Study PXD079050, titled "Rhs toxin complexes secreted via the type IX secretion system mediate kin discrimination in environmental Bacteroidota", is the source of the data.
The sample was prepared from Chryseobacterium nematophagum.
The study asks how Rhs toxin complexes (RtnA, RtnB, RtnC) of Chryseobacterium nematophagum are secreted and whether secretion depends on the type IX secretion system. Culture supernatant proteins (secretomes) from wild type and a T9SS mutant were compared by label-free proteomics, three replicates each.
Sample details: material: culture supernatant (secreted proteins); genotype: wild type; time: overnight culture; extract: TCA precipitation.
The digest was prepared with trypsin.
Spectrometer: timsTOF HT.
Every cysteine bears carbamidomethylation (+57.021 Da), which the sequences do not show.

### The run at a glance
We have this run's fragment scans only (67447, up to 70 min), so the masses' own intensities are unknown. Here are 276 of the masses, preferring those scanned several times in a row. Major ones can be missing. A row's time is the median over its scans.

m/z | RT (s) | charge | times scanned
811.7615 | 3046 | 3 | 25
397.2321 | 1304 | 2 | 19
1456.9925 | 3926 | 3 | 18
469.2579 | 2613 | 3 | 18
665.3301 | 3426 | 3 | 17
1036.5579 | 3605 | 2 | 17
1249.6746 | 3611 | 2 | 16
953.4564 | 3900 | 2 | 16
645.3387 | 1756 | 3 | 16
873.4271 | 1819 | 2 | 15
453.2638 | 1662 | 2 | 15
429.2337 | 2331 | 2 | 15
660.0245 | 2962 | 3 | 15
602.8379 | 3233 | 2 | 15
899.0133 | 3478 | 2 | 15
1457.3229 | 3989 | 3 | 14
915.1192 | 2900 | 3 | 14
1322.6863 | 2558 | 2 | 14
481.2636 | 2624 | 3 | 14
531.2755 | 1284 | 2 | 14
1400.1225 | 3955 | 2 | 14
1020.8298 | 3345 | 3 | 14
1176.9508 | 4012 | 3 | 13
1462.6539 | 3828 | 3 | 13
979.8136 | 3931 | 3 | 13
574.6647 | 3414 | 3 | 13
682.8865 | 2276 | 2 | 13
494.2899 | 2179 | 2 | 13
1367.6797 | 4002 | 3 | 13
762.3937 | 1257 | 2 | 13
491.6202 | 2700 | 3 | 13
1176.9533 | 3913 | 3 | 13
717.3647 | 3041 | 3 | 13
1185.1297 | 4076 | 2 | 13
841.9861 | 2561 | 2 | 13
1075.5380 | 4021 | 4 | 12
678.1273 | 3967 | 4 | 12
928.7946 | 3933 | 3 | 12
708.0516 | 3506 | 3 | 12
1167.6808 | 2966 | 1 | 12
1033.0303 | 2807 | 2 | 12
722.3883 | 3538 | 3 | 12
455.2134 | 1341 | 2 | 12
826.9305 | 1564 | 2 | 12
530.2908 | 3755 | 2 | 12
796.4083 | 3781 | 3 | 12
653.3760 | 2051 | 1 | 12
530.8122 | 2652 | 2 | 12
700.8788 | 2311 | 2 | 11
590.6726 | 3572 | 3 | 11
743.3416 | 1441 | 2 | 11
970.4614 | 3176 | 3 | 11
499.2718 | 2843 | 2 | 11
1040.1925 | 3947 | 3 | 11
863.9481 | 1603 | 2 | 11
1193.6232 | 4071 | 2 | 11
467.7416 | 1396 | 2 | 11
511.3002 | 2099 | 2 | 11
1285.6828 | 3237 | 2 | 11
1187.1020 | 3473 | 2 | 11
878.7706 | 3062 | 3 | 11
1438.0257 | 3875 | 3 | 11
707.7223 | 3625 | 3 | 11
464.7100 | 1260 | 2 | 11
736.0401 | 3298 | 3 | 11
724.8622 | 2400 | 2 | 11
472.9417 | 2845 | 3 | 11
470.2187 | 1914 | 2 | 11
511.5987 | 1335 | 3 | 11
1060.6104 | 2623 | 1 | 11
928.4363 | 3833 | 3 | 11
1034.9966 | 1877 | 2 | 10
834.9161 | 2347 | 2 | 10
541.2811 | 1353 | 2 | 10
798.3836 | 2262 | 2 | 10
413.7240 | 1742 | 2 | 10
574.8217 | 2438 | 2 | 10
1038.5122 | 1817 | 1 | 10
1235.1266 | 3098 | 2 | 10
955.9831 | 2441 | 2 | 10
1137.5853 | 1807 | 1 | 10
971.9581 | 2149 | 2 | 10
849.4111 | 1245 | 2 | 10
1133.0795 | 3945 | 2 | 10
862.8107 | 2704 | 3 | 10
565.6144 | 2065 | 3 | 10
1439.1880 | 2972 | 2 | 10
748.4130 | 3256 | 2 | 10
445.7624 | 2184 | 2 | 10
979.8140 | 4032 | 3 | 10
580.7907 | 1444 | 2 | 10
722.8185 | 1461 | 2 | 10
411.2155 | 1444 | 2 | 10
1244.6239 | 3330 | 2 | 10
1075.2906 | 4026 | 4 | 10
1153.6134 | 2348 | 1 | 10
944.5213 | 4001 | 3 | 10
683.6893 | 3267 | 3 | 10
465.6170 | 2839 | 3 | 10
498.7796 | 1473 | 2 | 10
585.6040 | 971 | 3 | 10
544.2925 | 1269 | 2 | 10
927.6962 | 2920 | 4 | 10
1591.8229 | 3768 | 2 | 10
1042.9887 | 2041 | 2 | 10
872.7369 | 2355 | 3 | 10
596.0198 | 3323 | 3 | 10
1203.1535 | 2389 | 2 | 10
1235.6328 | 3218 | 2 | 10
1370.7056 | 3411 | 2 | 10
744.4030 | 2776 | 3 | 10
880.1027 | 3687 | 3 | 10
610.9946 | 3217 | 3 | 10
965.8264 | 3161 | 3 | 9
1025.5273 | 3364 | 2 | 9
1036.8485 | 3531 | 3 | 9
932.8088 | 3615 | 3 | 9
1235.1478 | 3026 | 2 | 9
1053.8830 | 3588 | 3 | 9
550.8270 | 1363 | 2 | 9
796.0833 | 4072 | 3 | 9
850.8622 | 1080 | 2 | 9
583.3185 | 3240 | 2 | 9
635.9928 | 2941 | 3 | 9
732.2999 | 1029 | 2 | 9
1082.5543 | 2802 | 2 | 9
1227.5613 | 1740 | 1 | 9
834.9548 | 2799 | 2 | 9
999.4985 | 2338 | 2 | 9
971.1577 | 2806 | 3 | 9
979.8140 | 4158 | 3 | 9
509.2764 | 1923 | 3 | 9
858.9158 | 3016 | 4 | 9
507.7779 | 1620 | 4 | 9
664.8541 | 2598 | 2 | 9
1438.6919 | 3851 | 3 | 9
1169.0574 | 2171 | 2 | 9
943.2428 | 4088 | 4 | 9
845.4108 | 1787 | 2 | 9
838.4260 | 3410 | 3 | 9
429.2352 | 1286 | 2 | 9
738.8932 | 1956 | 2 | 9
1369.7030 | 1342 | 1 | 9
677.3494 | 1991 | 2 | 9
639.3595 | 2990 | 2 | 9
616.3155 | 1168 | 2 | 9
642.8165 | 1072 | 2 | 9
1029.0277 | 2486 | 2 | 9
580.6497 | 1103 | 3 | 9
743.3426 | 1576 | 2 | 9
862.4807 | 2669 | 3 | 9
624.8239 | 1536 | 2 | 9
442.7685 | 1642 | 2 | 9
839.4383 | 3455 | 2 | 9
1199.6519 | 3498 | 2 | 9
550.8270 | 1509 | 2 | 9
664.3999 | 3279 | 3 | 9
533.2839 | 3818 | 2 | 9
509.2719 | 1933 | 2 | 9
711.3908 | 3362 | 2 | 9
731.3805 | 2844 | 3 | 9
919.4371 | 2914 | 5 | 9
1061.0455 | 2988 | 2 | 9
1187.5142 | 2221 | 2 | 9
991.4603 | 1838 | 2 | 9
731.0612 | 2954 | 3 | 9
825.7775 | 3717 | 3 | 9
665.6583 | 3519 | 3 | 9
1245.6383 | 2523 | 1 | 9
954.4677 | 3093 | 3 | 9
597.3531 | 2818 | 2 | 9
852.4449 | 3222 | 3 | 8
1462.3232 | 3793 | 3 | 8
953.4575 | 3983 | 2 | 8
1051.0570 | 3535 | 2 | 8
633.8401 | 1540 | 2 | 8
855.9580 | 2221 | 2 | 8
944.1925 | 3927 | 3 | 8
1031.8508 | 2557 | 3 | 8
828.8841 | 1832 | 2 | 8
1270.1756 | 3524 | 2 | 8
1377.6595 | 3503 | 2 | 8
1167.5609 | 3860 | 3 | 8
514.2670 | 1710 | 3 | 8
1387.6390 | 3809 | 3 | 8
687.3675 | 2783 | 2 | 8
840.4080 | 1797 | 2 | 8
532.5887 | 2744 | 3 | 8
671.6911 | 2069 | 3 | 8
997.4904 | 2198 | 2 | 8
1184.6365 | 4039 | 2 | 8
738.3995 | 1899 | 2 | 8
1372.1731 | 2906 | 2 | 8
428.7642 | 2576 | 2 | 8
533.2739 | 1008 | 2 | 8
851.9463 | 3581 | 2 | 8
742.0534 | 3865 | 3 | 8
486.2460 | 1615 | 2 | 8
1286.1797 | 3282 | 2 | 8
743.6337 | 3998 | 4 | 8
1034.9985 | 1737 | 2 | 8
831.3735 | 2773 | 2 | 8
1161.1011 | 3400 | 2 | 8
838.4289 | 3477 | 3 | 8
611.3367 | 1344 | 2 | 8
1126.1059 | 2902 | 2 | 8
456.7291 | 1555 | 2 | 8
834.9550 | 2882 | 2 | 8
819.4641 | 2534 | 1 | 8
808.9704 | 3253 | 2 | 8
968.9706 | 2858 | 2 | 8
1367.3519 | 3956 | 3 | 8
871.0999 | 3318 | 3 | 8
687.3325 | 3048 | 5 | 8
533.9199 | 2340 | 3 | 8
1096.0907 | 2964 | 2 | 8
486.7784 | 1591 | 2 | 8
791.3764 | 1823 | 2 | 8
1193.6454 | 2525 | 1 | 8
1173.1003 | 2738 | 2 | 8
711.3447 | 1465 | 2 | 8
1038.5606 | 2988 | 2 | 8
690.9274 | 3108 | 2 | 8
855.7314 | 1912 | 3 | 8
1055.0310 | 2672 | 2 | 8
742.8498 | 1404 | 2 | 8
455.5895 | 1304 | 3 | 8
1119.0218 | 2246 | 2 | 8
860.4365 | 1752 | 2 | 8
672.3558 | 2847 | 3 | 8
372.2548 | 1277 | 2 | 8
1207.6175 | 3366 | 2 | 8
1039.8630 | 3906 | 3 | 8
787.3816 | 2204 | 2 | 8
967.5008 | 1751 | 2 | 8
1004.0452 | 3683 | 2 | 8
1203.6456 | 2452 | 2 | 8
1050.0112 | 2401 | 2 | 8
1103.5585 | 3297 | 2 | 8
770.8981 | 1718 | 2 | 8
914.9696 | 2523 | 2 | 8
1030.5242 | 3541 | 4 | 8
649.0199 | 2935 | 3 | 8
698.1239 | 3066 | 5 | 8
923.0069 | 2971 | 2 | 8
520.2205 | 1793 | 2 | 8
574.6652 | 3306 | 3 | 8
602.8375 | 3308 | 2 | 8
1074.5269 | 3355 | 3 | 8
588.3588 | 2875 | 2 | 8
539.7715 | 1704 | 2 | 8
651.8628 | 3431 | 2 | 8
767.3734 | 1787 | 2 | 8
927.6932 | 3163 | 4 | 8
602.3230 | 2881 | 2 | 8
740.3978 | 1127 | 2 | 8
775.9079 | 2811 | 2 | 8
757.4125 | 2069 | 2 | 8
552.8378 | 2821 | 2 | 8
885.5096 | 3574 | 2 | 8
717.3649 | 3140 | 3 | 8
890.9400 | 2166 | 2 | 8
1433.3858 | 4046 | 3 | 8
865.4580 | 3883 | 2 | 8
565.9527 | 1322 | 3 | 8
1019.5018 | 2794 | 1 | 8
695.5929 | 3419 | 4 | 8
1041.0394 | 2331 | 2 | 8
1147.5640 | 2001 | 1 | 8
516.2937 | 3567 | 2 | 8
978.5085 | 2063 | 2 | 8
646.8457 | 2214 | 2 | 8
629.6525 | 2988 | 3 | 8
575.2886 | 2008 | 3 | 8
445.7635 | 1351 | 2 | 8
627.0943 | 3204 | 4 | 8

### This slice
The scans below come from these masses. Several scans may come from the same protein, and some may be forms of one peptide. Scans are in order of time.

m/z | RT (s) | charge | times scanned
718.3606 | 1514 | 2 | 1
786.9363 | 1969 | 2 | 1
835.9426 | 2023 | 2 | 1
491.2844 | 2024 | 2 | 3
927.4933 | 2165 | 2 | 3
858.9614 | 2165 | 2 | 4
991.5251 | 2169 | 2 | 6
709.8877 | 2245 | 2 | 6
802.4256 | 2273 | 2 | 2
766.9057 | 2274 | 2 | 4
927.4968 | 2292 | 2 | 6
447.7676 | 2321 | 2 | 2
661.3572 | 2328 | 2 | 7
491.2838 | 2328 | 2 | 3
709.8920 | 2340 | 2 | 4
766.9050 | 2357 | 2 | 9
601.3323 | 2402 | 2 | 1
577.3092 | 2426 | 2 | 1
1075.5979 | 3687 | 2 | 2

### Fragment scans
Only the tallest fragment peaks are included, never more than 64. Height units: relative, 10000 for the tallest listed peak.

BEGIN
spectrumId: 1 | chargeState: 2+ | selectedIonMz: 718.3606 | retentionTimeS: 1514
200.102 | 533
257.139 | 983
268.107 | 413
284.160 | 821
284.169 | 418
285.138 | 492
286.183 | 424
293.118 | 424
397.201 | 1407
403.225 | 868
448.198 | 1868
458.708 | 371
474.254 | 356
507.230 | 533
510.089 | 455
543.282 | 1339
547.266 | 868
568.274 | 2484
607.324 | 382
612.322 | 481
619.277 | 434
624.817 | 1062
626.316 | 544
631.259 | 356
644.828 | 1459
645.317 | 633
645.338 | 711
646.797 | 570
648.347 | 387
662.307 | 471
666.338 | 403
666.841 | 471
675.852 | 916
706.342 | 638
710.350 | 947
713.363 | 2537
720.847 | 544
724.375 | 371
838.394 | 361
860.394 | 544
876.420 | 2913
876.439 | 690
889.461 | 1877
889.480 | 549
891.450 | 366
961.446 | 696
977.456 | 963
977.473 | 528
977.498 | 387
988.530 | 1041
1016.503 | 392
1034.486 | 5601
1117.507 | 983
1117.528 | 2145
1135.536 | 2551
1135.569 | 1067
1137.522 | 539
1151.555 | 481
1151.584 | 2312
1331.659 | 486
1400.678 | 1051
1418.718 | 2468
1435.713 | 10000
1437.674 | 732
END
Explained peaks:
a2	257.139
b2	285.138
y2-17	286.183
b3	448.198
b4	547.266
y11^2	644.828
y6-18	713.363
y8	889.461
y9	988.530
y10	1151.584
precursor	1435.713
Best match: FHYVSAEMPAKR [90%]

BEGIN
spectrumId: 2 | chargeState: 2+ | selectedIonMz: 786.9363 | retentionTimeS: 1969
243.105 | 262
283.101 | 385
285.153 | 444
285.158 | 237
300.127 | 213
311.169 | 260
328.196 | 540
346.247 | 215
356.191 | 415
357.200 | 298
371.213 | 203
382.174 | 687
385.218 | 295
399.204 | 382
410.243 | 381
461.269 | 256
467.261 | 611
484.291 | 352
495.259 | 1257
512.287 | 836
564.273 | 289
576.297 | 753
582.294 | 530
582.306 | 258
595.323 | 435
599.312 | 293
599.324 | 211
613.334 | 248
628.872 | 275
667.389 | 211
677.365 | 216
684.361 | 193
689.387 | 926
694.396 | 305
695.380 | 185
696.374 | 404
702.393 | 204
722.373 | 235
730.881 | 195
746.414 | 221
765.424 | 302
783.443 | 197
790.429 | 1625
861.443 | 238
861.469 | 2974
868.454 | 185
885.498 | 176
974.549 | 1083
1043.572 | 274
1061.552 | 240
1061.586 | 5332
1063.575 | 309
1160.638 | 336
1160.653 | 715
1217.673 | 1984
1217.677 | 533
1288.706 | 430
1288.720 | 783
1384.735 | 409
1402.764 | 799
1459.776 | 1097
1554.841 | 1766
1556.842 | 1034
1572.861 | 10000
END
Explained peaks:
b3	285.158
a4	328.196
y3	346.247
b4	356.191
y4	461.269
a6	484.291
b6-17	495.259
b6	512.287
y5	576.297
b7-17	582.294
b7	599.312
y6	689.387
b8-18	694.396
b8-17	695.380
b9-18	765.424
b9	783.443
y7	790.429
y8	861.469
y9	974.549
y10-18	1043.572
y10	1061.586
y11	1160.653
y12	1217.673
y13	1288.706
y14-18	1384.735
y14	1402.764
y15	1459.776
precursor	1572.861
Best match: IGNAGVSIATLDDAKK [99%]

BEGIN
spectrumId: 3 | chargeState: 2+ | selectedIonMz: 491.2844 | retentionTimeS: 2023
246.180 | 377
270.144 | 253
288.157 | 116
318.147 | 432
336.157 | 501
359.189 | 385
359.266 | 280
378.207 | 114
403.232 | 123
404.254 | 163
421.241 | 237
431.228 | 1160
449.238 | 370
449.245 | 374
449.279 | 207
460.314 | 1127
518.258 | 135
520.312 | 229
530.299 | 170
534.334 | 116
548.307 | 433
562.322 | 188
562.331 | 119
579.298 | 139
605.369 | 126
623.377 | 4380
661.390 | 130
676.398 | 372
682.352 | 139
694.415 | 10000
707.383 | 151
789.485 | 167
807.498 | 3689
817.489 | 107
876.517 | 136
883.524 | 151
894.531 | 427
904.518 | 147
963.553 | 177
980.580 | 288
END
Explained peaks:
y2	246.180
b3-18	270.144
b3	288.157
internal AYT-18	318.147
internal AYT	336.157
b4	359.189
y3	359.266
y7^2	404.254
internal IAYT	449.238
y4	460.314
y5-18	605.369
y5	623.377
y6-18	676.398
y6	694.415
y7-18	789.485
y7	807.498
y8-18	876.517
y8	894.531
Best match: SSIAYTLVK [99%]

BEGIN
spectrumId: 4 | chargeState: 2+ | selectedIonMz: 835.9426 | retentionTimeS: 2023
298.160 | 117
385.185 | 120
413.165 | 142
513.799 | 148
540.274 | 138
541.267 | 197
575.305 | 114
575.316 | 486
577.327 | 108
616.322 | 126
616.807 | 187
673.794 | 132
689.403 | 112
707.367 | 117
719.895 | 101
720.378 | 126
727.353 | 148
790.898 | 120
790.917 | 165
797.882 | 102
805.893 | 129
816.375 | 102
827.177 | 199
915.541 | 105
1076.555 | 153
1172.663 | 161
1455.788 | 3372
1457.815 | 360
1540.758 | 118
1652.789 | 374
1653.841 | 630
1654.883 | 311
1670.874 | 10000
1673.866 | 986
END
Explained peaks:
internal PADE	413.165
y9-17^2	513.799
b10-17^2	540.274
y5	575.316
y8	915.541
y10	1172.663
y13	1455.788
precursor	1670.874
Best match: TNPADEKNLIELGTR [90%]

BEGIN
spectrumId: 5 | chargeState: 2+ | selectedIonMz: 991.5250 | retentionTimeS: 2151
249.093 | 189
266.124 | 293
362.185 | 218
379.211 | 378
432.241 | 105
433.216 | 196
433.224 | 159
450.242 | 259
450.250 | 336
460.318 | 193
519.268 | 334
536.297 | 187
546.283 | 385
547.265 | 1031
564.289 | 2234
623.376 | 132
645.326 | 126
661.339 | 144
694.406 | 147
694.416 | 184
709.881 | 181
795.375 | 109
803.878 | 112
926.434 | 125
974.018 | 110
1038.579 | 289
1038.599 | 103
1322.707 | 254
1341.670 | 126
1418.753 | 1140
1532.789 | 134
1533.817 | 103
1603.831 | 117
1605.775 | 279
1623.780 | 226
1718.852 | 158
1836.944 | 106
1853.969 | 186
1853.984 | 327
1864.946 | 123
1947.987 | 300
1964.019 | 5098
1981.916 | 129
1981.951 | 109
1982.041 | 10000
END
Relative to scan 3, this peptide measures about 1000.48 Da heavier. The peaks in common include that scan's y4, y5 and y6.
Explained peaks:
b2-17	249.093
b2	266.124
b3-17	362.185
b3	379.211
b4-18	432.241
b4-17	433.216
b4	450.242
y4	460.318
a5	536.297
b5-18	546.283
b5-17	547.265
b5	564.289
y5	623.376
b6	661.339
y6	694.416
y14^2	709.881
b16-17^2	803.878
b9-18	926.434
y10	1038.579
b14-18	1341.670
y14	1418.753
y15	1532.789
y16	1603.831
b16-18	1605.775
b16	1623.780
b17-18	1718.852
y18-17	1836.944
y18	1853.969
precursor	1982.041
Best match: QHIANPPADGSSIAYTLVK [99%]

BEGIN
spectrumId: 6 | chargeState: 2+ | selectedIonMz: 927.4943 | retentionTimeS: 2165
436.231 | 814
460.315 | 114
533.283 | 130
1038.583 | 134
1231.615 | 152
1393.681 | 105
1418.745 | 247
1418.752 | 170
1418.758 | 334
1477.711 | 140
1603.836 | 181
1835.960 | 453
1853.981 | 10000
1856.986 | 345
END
Relative to scan 5, the neutral mass is about 128.06 Da lighter. The peaks in common include scan 5's y4, y10, y14 and y16. Moved by the same mass: scan 5's b5 to 436.231 (b4 here), b6 to 533.283 (b5 here).
Explained peaks:
b4	436.231
y4	460.315
b5	533.283
y10	1038.583
b13	1231.615
y14	1418.752
b15-18	1477.711
y16	1603.836
precursor	1853.981
Best match: HIANPPADGSSIAYTLVK [90%]

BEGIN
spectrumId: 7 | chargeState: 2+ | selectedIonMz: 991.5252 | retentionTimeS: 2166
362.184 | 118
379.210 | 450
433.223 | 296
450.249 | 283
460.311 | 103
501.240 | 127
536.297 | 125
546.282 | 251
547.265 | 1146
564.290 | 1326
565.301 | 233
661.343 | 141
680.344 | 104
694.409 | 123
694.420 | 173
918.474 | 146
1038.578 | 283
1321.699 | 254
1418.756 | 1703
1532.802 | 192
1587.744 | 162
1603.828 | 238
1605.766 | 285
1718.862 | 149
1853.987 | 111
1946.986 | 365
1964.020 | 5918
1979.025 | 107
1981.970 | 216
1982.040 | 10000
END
Same precursor as scan 5 and at about the same time. Recurring here: scan 5's b6, y4, y6, y10, y14, y15, y16 and y18.
Explained peaks:
b3-17	362.184
b3	379.210
b4-17	433.223
b4	450.249
y4	460.311
b10^2	501.240
a5	536.297
b5-18	546.282
b5-17	547.265
b5	564.290
b6	661.343
b14^2	680.344
y6	694.409
b18^2	918.474
y10	1038.578
y13	1321.699
y14	1418.756
y15	1532.802
y16	1603.828
b16-18	1605.766
b17-18	1718.862
y18	1853.987
precursor	1982.040
Best match: QHIANPPADGSSIAYTLVK [99%]

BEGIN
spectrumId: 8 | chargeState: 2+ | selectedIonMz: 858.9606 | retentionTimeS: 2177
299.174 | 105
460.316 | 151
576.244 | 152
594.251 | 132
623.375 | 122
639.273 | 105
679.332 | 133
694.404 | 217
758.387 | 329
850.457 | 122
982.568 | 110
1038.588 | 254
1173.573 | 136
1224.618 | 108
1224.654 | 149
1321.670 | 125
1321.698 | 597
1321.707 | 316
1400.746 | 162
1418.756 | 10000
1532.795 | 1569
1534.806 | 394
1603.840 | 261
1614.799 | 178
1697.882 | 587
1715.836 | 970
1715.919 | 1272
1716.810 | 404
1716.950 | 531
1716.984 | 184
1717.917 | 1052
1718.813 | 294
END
Against scan 6, the neutral mass is about 137.07 Da lighter. The peaks in common include scan 6's y4, y10, y14 and y16.
Explained peaks:
b3	299.174
y4	460.316
y5	623.375
b7	679.332
y6	694.404
y15-17^2	758.387
precursor-17^2	850.457
y10	1038.588
y12	1224.654
y13	1321.698
y14-18	1400.746
y14	1418.756
y15	1532.795
y16	1603.840
Best match: IANPPADGSSIAYTLVK [99%]

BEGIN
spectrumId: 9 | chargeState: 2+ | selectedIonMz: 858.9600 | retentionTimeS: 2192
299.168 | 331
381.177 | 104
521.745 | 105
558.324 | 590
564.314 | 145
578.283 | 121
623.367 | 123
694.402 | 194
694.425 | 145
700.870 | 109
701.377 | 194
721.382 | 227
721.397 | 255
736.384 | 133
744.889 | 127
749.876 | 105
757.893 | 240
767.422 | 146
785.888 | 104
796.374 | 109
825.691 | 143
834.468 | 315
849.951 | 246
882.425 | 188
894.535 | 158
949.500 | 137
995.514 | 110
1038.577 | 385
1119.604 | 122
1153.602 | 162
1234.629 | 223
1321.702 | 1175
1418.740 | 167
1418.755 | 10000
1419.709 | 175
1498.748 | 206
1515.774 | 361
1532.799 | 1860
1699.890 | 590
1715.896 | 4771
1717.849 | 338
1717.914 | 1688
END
Same precursor as scan 8 and at about the same time. Recurring here: scan 8's b3, y5, y6, y10, y13, y14 and y15.
Explained peaks:
b3	299.168
internal PPAD	381.177
b6	564.314
y5	623.367
y6	694.402
y14-18^2	700.870
y14-17^2	701.377
y15-18^2	757.893
precursor-18^2	849.951
y8	894.535
y10	1038.577
y11	1153.602
y13	1321.702
y14	1418.755
y15-17	1515.774
y15	1532.799
Best match: IANPPADGSSIAYTLVK [99%]

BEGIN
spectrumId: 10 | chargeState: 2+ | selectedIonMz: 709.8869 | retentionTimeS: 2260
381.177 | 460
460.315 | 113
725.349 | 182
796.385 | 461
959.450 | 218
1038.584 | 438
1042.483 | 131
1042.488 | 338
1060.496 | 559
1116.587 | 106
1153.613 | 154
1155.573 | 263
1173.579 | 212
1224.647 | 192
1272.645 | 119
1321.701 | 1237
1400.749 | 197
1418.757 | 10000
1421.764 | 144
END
Against scan 9, the neutral mass is about 298.15 Da lighter. Shared peaks include that scan's y10, y11 and y13.
Explained peaks:
b4	381.177
y4	460.315
b8	725.349
b9	796.385
b10	959.450
y10	1038.584
b11-18	1042.483
b11	1060.496
y11	1153.613
b12-18	1155.573
b12	1173.579
y12	1224.647
b13	1272.645
y13	1321.701
precursor	1418.757
Best match: PPADGSSIAYTLVK [99%]

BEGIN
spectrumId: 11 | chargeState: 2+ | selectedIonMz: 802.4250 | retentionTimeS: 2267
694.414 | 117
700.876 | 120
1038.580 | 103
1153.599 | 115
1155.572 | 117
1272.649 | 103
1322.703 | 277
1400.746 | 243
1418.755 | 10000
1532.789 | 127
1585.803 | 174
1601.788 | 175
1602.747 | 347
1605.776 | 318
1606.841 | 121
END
Relative to scan 9, the neutral mass is about 113.07 Da lighter. Recurring here: that scan's y6, y10, y11, y14 and y15.
Explained peaks:
y6	694.414
y14-18^2	700.876
y10	1038.580
y11	1153.599
y14-18	1400.746
y14	1418.755
y15	1532.789
Best match: ANPPADGSSIAYTLVK [90%]

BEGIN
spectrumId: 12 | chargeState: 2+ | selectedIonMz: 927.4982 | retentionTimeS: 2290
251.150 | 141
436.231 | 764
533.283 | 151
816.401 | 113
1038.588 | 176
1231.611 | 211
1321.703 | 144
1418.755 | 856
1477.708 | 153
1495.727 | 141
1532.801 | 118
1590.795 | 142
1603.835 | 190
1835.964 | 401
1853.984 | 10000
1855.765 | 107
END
The same precursor as scan 6, but 2 min later. Recurring here: scan 6's b4, b5, b13, y10, y14 and y16.
Explained peaks:
b2	251.150
b4	436.231
b5	533.283
b8	816.401
y10	1038.588
b13	1231.611
y13	1321.703
y14	1418.755
b15-18	1477.708
b15	1495.727
y15	1532.801
b16-18	1590.795
y16	1603.835
precursor	1853.984
Best match: HIANPPADGSSIAYTLVK [90%]

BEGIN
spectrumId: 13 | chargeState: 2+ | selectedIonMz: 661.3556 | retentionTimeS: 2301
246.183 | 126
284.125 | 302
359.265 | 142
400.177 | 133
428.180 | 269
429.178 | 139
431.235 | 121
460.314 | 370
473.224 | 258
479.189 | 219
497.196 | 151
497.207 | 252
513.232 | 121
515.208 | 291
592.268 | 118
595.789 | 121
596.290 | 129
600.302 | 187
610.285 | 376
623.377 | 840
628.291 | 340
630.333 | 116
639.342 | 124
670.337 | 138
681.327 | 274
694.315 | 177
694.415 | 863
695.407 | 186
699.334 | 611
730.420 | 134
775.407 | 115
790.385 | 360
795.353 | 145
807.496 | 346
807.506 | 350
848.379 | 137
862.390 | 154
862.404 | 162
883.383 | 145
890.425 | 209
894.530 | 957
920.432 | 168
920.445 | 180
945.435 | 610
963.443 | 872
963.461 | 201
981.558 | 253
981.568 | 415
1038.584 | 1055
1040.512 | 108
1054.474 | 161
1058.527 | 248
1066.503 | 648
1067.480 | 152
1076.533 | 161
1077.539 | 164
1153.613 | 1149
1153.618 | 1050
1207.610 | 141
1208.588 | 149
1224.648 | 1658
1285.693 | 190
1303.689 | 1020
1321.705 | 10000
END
Compared with scan 10, this peptide measures about 97.06 Da lighter. The peaks in common include that scan's y4, y10, y11 and y12. Shifted by that mass: that scan's b8 to 628.291 (b7 here), b9 to 699.334 (b8 here), b10 to 862.390 (b9 here), b11 to 963.443 (b10 here), b12 to 1076.533 (b11 here).
Explained peaks:
y2	246.183
b3	284.125
y3	359.265
b5	428.180
y4	460.314
b6-18	497.196
b6	515.208
a7	600.302
b7-18	610.285
y5	623.377
b7	628.291
b8-18	681.327
y6	694.415
b8	699.334
y7	807.496
b9	862.390
y8	894.530
b10-18	945.435
b10	963.443
y9	981.558
y10	1038.584
b11-18	1058.527
b11	1076.533
b11 iso1	1077.539
y11	1153.613
y12-17	1207.610
y12	1224.648
precursor	1321.705
Best match: PADGSSIAYTLVK [99%]

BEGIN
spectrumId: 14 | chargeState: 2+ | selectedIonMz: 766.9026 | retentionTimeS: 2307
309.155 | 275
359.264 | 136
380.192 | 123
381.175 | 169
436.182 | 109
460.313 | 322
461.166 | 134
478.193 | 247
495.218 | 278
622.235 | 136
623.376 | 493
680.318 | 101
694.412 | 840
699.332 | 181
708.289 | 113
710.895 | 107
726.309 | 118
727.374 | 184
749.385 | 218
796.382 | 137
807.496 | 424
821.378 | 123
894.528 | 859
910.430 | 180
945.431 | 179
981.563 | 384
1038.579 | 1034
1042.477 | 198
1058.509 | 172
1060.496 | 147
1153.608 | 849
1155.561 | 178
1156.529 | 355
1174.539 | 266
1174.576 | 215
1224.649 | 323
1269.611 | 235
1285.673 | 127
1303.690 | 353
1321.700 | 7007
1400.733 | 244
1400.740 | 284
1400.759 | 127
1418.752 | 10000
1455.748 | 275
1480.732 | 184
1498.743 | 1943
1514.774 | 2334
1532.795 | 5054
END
Relative to scan 11, the neutral mass is about 71.04 Da lighter. The peaks in common include that scan's y6, y10, y11 and y14.
Explained peaks:
b3	309.155
y3	359.264
b4	380.192
internal PPAD	381.175
y4	460.313
b5-17	478.193
b5	495.218
y5	623.376
y6	694.412
b8-18	708.289
b8	726.309
y7	807.496
b9-18	821.378
y8	894.528
b10	910.430
y9	981.563
y10	1038.579
y11	1153.608
b12-18	1156.529
b12	1174.539
y12	1224.649
b13-18	1269.611
y13-18	1303.690
y13	1321.700
y14-18	1400.740
y14	1418.752
precursor	1532.795
Best match: NPPADGSSIAYTLVK [99%]

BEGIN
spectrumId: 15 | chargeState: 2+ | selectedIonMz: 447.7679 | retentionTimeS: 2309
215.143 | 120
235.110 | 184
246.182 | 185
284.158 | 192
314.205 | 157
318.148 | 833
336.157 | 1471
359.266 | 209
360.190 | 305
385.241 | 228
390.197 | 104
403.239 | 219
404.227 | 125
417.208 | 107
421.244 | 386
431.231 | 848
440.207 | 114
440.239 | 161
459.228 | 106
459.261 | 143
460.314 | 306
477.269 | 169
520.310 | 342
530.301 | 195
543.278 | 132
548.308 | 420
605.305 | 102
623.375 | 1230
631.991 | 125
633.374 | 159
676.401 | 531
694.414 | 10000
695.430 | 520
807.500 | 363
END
Compared with scan 3, this peptide measures about 87.03 Da lighter. The peaks in common include that scan's y2, y3, y4, y5, y6 and y7.
Explained peaks:
internal AY	235.110
y2	246.182
internal AYT-18	318.148
internal AYT	336.157
y3	359.266
y4	460.314
internal YTLV	477.269
y5	623.375
y6-18	676.401
y6	694.414
y7	807.500
Best match: SIAYTLVK [99%]

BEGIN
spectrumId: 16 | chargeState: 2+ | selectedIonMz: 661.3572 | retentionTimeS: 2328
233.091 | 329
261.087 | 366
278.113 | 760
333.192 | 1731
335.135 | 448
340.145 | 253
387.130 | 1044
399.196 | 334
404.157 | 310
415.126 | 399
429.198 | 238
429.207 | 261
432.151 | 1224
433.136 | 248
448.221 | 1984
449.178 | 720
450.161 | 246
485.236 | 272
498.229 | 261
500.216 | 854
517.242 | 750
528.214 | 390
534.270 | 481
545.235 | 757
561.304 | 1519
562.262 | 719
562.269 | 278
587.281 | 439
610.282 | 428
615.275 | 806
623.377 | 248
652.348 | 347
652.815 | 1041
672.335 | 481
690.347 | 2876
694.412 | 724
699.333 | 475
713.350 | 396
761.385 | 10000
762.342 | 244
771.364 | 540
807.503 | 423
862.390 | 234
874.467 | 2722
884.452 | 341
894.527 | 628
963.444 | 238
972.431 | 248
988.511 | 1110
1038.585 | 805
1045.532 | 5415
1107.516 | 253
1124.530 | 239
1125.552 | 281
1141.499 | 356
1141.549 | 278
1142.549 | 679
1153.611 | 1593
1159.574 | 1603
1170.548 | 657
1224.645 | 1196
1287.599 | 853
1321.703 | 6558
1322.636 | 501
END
Same precursor as scan 13 and at about the same time. Shared peaks include that scan's b10, y5, y6, y7, y8, y10, y11 and y12.
Explained peaks:
b7-18	610.282
y5	623.377
precursor-18^2	652.348
y6	694.412
b8	699.333
y7	807.503
b9	862.390
y8	894.527
b10	963.444
y10	1038.585
y11	1153.611
y12	1224.645
precursor	1321.703
Best match: PADGSSIAYTLVK [90%]

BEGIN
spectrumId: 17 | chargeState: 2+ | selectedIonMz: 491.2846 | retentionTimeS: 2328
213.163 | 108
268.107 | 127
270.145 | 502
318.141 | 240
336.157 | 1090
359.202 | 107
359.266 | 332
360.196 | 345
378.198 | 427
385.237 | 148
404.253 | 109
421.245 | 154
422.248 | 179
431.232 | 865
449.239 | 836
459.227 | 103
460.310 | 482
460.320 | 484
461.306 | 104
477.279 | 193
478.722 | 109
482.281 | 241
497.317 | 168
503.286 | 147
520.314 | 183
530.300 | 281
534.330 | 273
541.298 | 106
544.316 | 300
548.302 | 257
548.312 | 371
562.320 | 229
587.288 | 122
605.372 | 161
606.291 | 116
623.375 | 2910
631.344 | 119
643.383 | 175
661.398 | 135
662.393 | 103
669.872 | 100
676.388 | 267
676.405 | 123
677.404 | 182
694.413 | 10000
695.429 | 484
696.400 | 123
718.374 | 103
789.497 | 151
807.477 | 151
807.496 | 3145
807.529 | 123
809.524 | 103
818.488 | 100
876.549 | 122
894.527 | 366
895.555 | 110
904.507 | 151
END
Same precursor as scan 3, but 5 min later. The peaks in common include that scan's y3, y4, y5, y6, y7, y7^2 and y8.
Explained peaks:
b3-18	270.145
internal AYT	336.157
y3	359.266
y7^2	404.253
internal IAYT	449.239
y4	460.310
precursor-18^2	482.281
y5-18	605.372
y5	623.375
y6-18	676.405
y6	694.413
b7-18	718.374
y7	807.496
y8	894.527
Best match: SSIAYTLVK [99%]

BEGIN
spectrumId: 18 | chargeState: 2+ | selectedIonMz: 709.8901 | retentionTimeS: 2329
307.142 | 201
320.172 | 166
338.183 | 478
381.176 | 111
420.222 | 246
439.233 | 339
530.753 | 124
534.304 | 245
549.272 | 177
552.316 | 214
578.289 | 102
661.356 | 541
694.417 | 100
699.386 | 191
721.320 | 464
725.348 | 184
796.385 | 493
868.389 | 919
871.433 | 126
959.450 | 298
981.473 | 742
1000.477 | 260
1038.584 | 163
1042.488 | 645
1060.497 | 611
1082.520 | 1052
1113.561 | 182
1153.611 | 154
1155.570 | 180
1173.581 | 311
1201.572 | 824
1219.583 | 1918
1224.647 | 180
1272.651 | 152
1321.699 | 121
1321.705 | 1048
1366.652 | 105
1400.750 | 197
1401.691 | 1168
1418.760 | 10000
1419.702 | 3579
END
The same precursor as scan 10. Recurring here: that scan's b10, b11, b12, b13, y10, y11, y12 and y13.
Explained peaks:
b4	381.176
y13^2	661.356
y6	694.417
b8	725.348
b9	796.385
b10	959.450
y10	1038.584
b11-18	1042.488
b11	1060.497
y11	1153.611
b12-18	1155.570
b12	1173.581
y12	1224.647
b13	1272.651
y13	1321.699
precursor	1418.760
Best match: PPADGSSIAYTLVK [90%]

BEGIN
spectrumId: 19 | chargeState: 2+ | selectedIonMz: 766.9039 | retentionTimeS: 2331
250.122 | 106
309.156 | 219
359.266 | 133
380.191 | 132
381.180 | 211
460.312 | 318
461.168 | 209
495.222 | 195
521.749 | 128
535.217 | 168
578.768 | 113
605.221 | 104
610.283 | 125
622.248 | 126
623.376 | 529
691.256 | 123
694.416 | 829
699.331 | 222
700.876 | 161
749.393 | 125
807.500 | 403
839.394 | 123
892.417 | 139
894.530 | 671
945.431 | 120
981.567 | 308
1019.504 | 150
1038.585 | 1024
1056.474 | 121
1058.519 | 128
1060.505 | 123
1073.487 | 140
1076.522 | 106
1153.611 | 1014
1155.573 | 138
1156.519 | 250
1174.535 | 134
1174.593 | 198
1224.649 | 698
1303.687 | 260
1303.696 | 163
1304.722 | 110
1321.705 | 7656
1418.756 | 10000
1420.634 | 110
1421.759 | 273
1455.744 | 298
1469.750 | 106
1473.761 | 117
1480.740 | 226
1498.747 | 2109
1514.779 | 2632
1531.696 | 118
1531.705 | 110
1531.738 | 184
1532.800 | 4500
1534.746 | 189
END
Same precursor as scan 14 and at about the same time. Recurring here: that scan's y7, y8, y9, y10, y11, y12, y13 and y14.
Explained peaks:
b3	309.156
y3	359.266
b4	380.191
internal PPAD	381.180
y4	460.312
b5	495.222
b6-17	535.217
b7-17	622.248
y5	623.376
y6	694.416
y14-18^2	700.876
y7	807.500
b9	839.394
b10-18	892.417
y8	894.530
y9	981.567
y10	1038.585
b11-17	1056.474
b11	1073.487
y11	1153.611
b12-18	1156.519
b12	1174.535
y12	1224.649
y13-18	1303.687
y13	1321.705
y14	1418.756
precursor	1532.800
Best match: NPPADGSSIAYTLVK [99%]

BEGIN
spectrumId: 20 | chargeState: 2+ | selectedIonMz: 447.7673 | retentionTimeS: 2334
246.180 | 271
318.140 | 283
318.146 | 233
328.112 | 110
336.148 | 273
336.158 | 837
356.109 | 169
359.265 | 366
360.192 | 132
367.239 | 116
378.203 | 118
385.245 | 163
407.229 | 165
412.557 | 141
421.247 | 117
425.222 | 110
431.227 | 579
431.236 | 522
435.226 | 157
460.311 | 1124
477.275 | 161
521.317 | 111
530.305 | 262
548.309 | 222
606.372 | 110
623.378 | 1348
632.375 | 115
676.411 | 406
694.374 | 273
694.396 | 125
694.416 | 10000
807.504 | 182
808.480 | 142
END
The same precursor as scan 15 and at about the same time. Shared peaks include that scan's y2, y3, y4, y5, y6 and y7.
Explained peaks:
y2	246.180
internal AYT-18	318.146
internal AYT	336.158
y3	359.265
internal YTL-18	360.192
internal YTL	378.203
a4	407.229
b4	435.226
y4	460.311
internal YTLV	477.275
y5	623.378
y6-18	676.411
y6	694.416
y7	807.504
Best match: SIAYTLVK [99%]

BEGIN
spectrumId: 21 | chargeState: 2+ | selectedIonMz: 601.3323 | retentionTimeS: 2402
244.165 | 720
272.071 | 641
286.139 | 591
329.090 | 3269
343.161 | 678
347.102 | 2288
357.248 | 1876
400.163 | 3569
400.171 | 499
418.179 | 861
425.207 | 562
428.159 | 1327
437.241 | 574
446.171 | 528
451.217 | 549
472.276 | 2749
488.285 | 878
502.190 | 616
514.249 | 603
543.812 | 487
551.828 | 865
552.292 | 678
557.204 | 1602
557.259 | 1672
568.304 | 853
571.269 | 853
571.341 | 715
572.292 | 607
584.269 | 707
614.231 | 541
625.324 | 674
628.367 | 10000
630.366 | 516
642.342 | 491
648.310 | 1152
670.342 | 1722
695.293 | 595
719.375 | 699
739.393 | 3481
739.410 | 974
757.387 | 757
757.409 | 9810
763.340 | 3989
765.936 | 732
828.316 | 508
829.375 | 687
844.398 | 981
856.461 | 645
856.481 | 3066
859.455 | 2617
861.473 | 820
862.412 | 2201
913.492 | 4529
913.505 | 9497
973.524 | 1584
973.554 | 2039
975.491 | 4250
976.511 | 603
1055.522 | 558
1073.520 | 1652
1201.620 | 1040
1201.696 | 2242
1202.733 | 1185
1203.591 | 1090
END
Explained peaks:
y5	488.285
y6	648.310
y7	763.340
y8-18	844.398
y8	862.412
y9	975.491
Best match: LILVDCGLGNK [90%]

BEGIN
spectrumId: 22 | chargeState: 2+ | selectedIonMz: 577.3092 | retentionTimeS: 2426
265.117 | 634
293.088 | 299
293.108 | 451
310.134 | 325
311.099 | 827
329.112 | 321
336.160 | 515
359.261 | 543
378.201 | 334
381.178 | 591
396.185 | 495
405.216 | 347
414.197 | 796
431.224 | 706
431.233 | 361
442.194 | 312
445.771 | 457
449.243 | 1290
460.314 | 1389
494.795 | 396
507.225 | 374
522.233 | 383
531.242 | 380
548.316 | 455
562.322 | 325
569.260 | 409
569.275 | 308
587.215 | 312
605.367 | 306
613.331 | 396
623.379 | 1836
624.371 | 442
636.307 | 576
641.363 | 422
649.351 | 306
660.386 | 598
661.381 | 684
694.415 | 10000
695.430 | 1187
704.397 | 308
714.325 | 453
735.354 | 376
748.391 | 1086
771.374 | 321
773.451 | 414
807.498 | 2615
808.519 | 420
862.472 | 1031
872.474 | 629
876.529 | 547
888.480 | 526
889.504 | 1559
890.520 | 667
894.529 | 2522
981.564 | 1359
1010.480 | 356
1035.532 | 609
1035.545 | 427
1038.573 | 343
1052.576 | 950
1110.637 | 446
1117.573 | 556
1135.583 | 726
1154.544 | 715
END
Against scan 13, the neutral mass is about 168.09 Da lighter. Recurring here: that scan's y4, y5, y6, y7, y8 and y9. Moved by the same mass: scan 13's b8 to 531.242 (b6 here).
Explained peaks:
internal YT	265.117
b4-18	329.112
internal YTL	378.201
b5-18	442.194
internal IAYT	449.243
y4	460.314
b6	531.242
y5-18	605.367
y5	623.379
y6	694.415
y7	807.498
y8-18	876.529
y8	894.529
y9	981.564
Best match: DGSSIAYTLVK [99%]

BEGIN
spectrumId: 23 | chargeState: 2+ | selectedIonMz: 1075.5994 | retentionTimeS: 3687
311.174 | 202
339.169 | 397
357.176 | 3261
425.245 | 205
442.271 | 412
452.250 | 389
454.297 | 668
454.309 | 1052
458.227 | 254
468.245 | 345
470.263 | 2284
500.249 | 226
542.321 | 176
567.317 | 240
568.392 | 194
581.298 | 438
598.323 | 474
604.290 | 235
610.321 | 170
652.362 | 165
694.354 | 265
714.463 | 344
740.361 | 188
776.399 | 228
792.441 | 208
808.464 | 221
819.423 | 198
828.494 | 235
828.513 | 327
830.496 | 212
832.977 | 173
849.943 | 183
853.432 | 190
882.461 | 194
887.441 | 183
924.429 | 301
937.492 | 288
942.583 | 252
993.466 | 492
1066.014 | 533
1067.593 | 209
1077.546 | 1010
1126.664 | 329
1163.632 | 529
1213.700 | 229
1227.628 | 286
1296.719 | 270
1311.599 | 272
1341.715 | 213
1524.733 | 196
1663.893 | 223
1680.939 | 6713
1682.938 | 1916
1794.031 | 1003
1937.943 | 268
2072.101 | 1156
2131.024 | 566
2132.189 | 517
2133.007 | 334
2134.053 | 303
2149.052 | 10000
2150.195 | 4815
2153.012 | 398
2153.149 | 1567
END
Explained peaks:
b3-18	339.169
b3	357.176
a4	442.271
b4-18	452.250
y4	454.297
internal LQES	458.227
internal PLQE	468.245
b4	470.263
b5	567.317
y6	714.463
y14^2	792.441
b7	808.464
y7	828.494
b8	937.492
y10	1126.664
y11	1213.700
y15-17	1663.893
y15	1680.939
y16	1794.031
precursor	2150.195
Best match: ENIIPLQESGQLNFLPLPK [99%]

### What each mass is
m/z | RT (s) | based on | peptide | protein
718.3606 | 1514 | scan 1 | FHYVSAEMPAKR | icmF
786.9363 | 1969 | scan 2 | IGNAGVSIATLDDAKK | icmF
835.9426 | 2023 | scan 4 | TNPADEKNLIELGTR | MBL fold metallo-hydrolase (A0A3M7TKA9)
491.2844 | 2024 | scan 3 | SSIAYTLVK | DUF4377 domain-containing protein (A0A3M7LDV6)
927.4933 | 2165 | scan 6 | HIANPPADGSSIAYTLVK | DUF4377 domain-containing protein (A0A3M7LDV6)
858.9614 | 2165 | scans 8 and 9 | IANPPADGSSIAYTLVK | DUF4377 domain-containing protein (A0A3M7LDV6)
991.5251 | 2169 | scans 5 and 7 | QHIANPPADGSSIAYTLVK | DUF4377 domain-containing protein (A0A3M7LDV6)
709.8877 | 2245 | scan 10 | PPADGSSIAYTLVK | DUF4377 domain-containing protein (A0A3M7LDV6)
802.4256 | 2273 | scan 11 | ANPPADGSSIAYTLVK | DUF4377 domain-containing protein (A0A3M7LDV6)
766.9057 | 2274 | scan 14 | NPPADGSSIAYTLVK | DUF4377 domain-containing protein (A0A3M7LDV6)
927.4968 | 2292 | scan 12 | HIANPPADGSSIAYTLVK | DUF4377 domain-containing protein (A0A3M7LDV6)
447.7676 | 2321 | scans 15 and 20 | SIAYTLVK | DUF4377 domain-containing protein (A0A3M7LDV6)
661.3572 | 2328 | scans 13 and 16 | PADGSSIAYTLVK | DUF4377 domain-containing protein (A0A3M7LDV6)
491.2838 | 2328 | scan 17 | SSIAYTLVK | DUF4377 domain-containing protein (A0A3M7LDV6)
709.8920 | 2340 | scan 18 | PPADGSSIAYTLVK | DUF4377 domain-containing protein (A0A3M7LDV6)
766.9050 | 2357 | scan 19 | NPPADGSSIAYTLVK | DUF4377 domain-containing protein (A0A3M7LDV6)
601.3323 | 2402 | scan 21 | LILVDCGLGNK | MBL fold metallo-hydrolase (A0A3M7TKA9)
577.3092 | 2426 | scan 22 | DGSSIAYTLVK | DUF4377 domain-containing protein (A0A3M7LDV6)
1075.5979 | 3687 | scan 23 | ENIIPLQESGQLNFLPLPK | MBL fold metallo-hydrolase (A0A3M7TKA9)

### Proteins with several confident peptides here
- Scans 1 and 2: 2 peptides of Fused isobutyryl-CoA mutase (icmF, A0A3M7L633). These scans cover residues 589-600 and 625-640 of its 1115 residues.
- Scans 3, 5, 6, 7, 8, 9, 10, 11, 12, 13, 14, 15, 16, 17, 18, 19, 20 and 22: 10 peptides of DUF4377 domain-containing protein (D1632_09285, A0A3M7LDV6). These scans cover residues 95-113 of its 120 residues.
- Scans 4, 21 and 23: 3 peptides of MBL fold metallo-hydrolase (D1631_17405, A0A3M7TKA9). These scans cover residues 30-44, 54-64 and 154-172 of its 288 residues.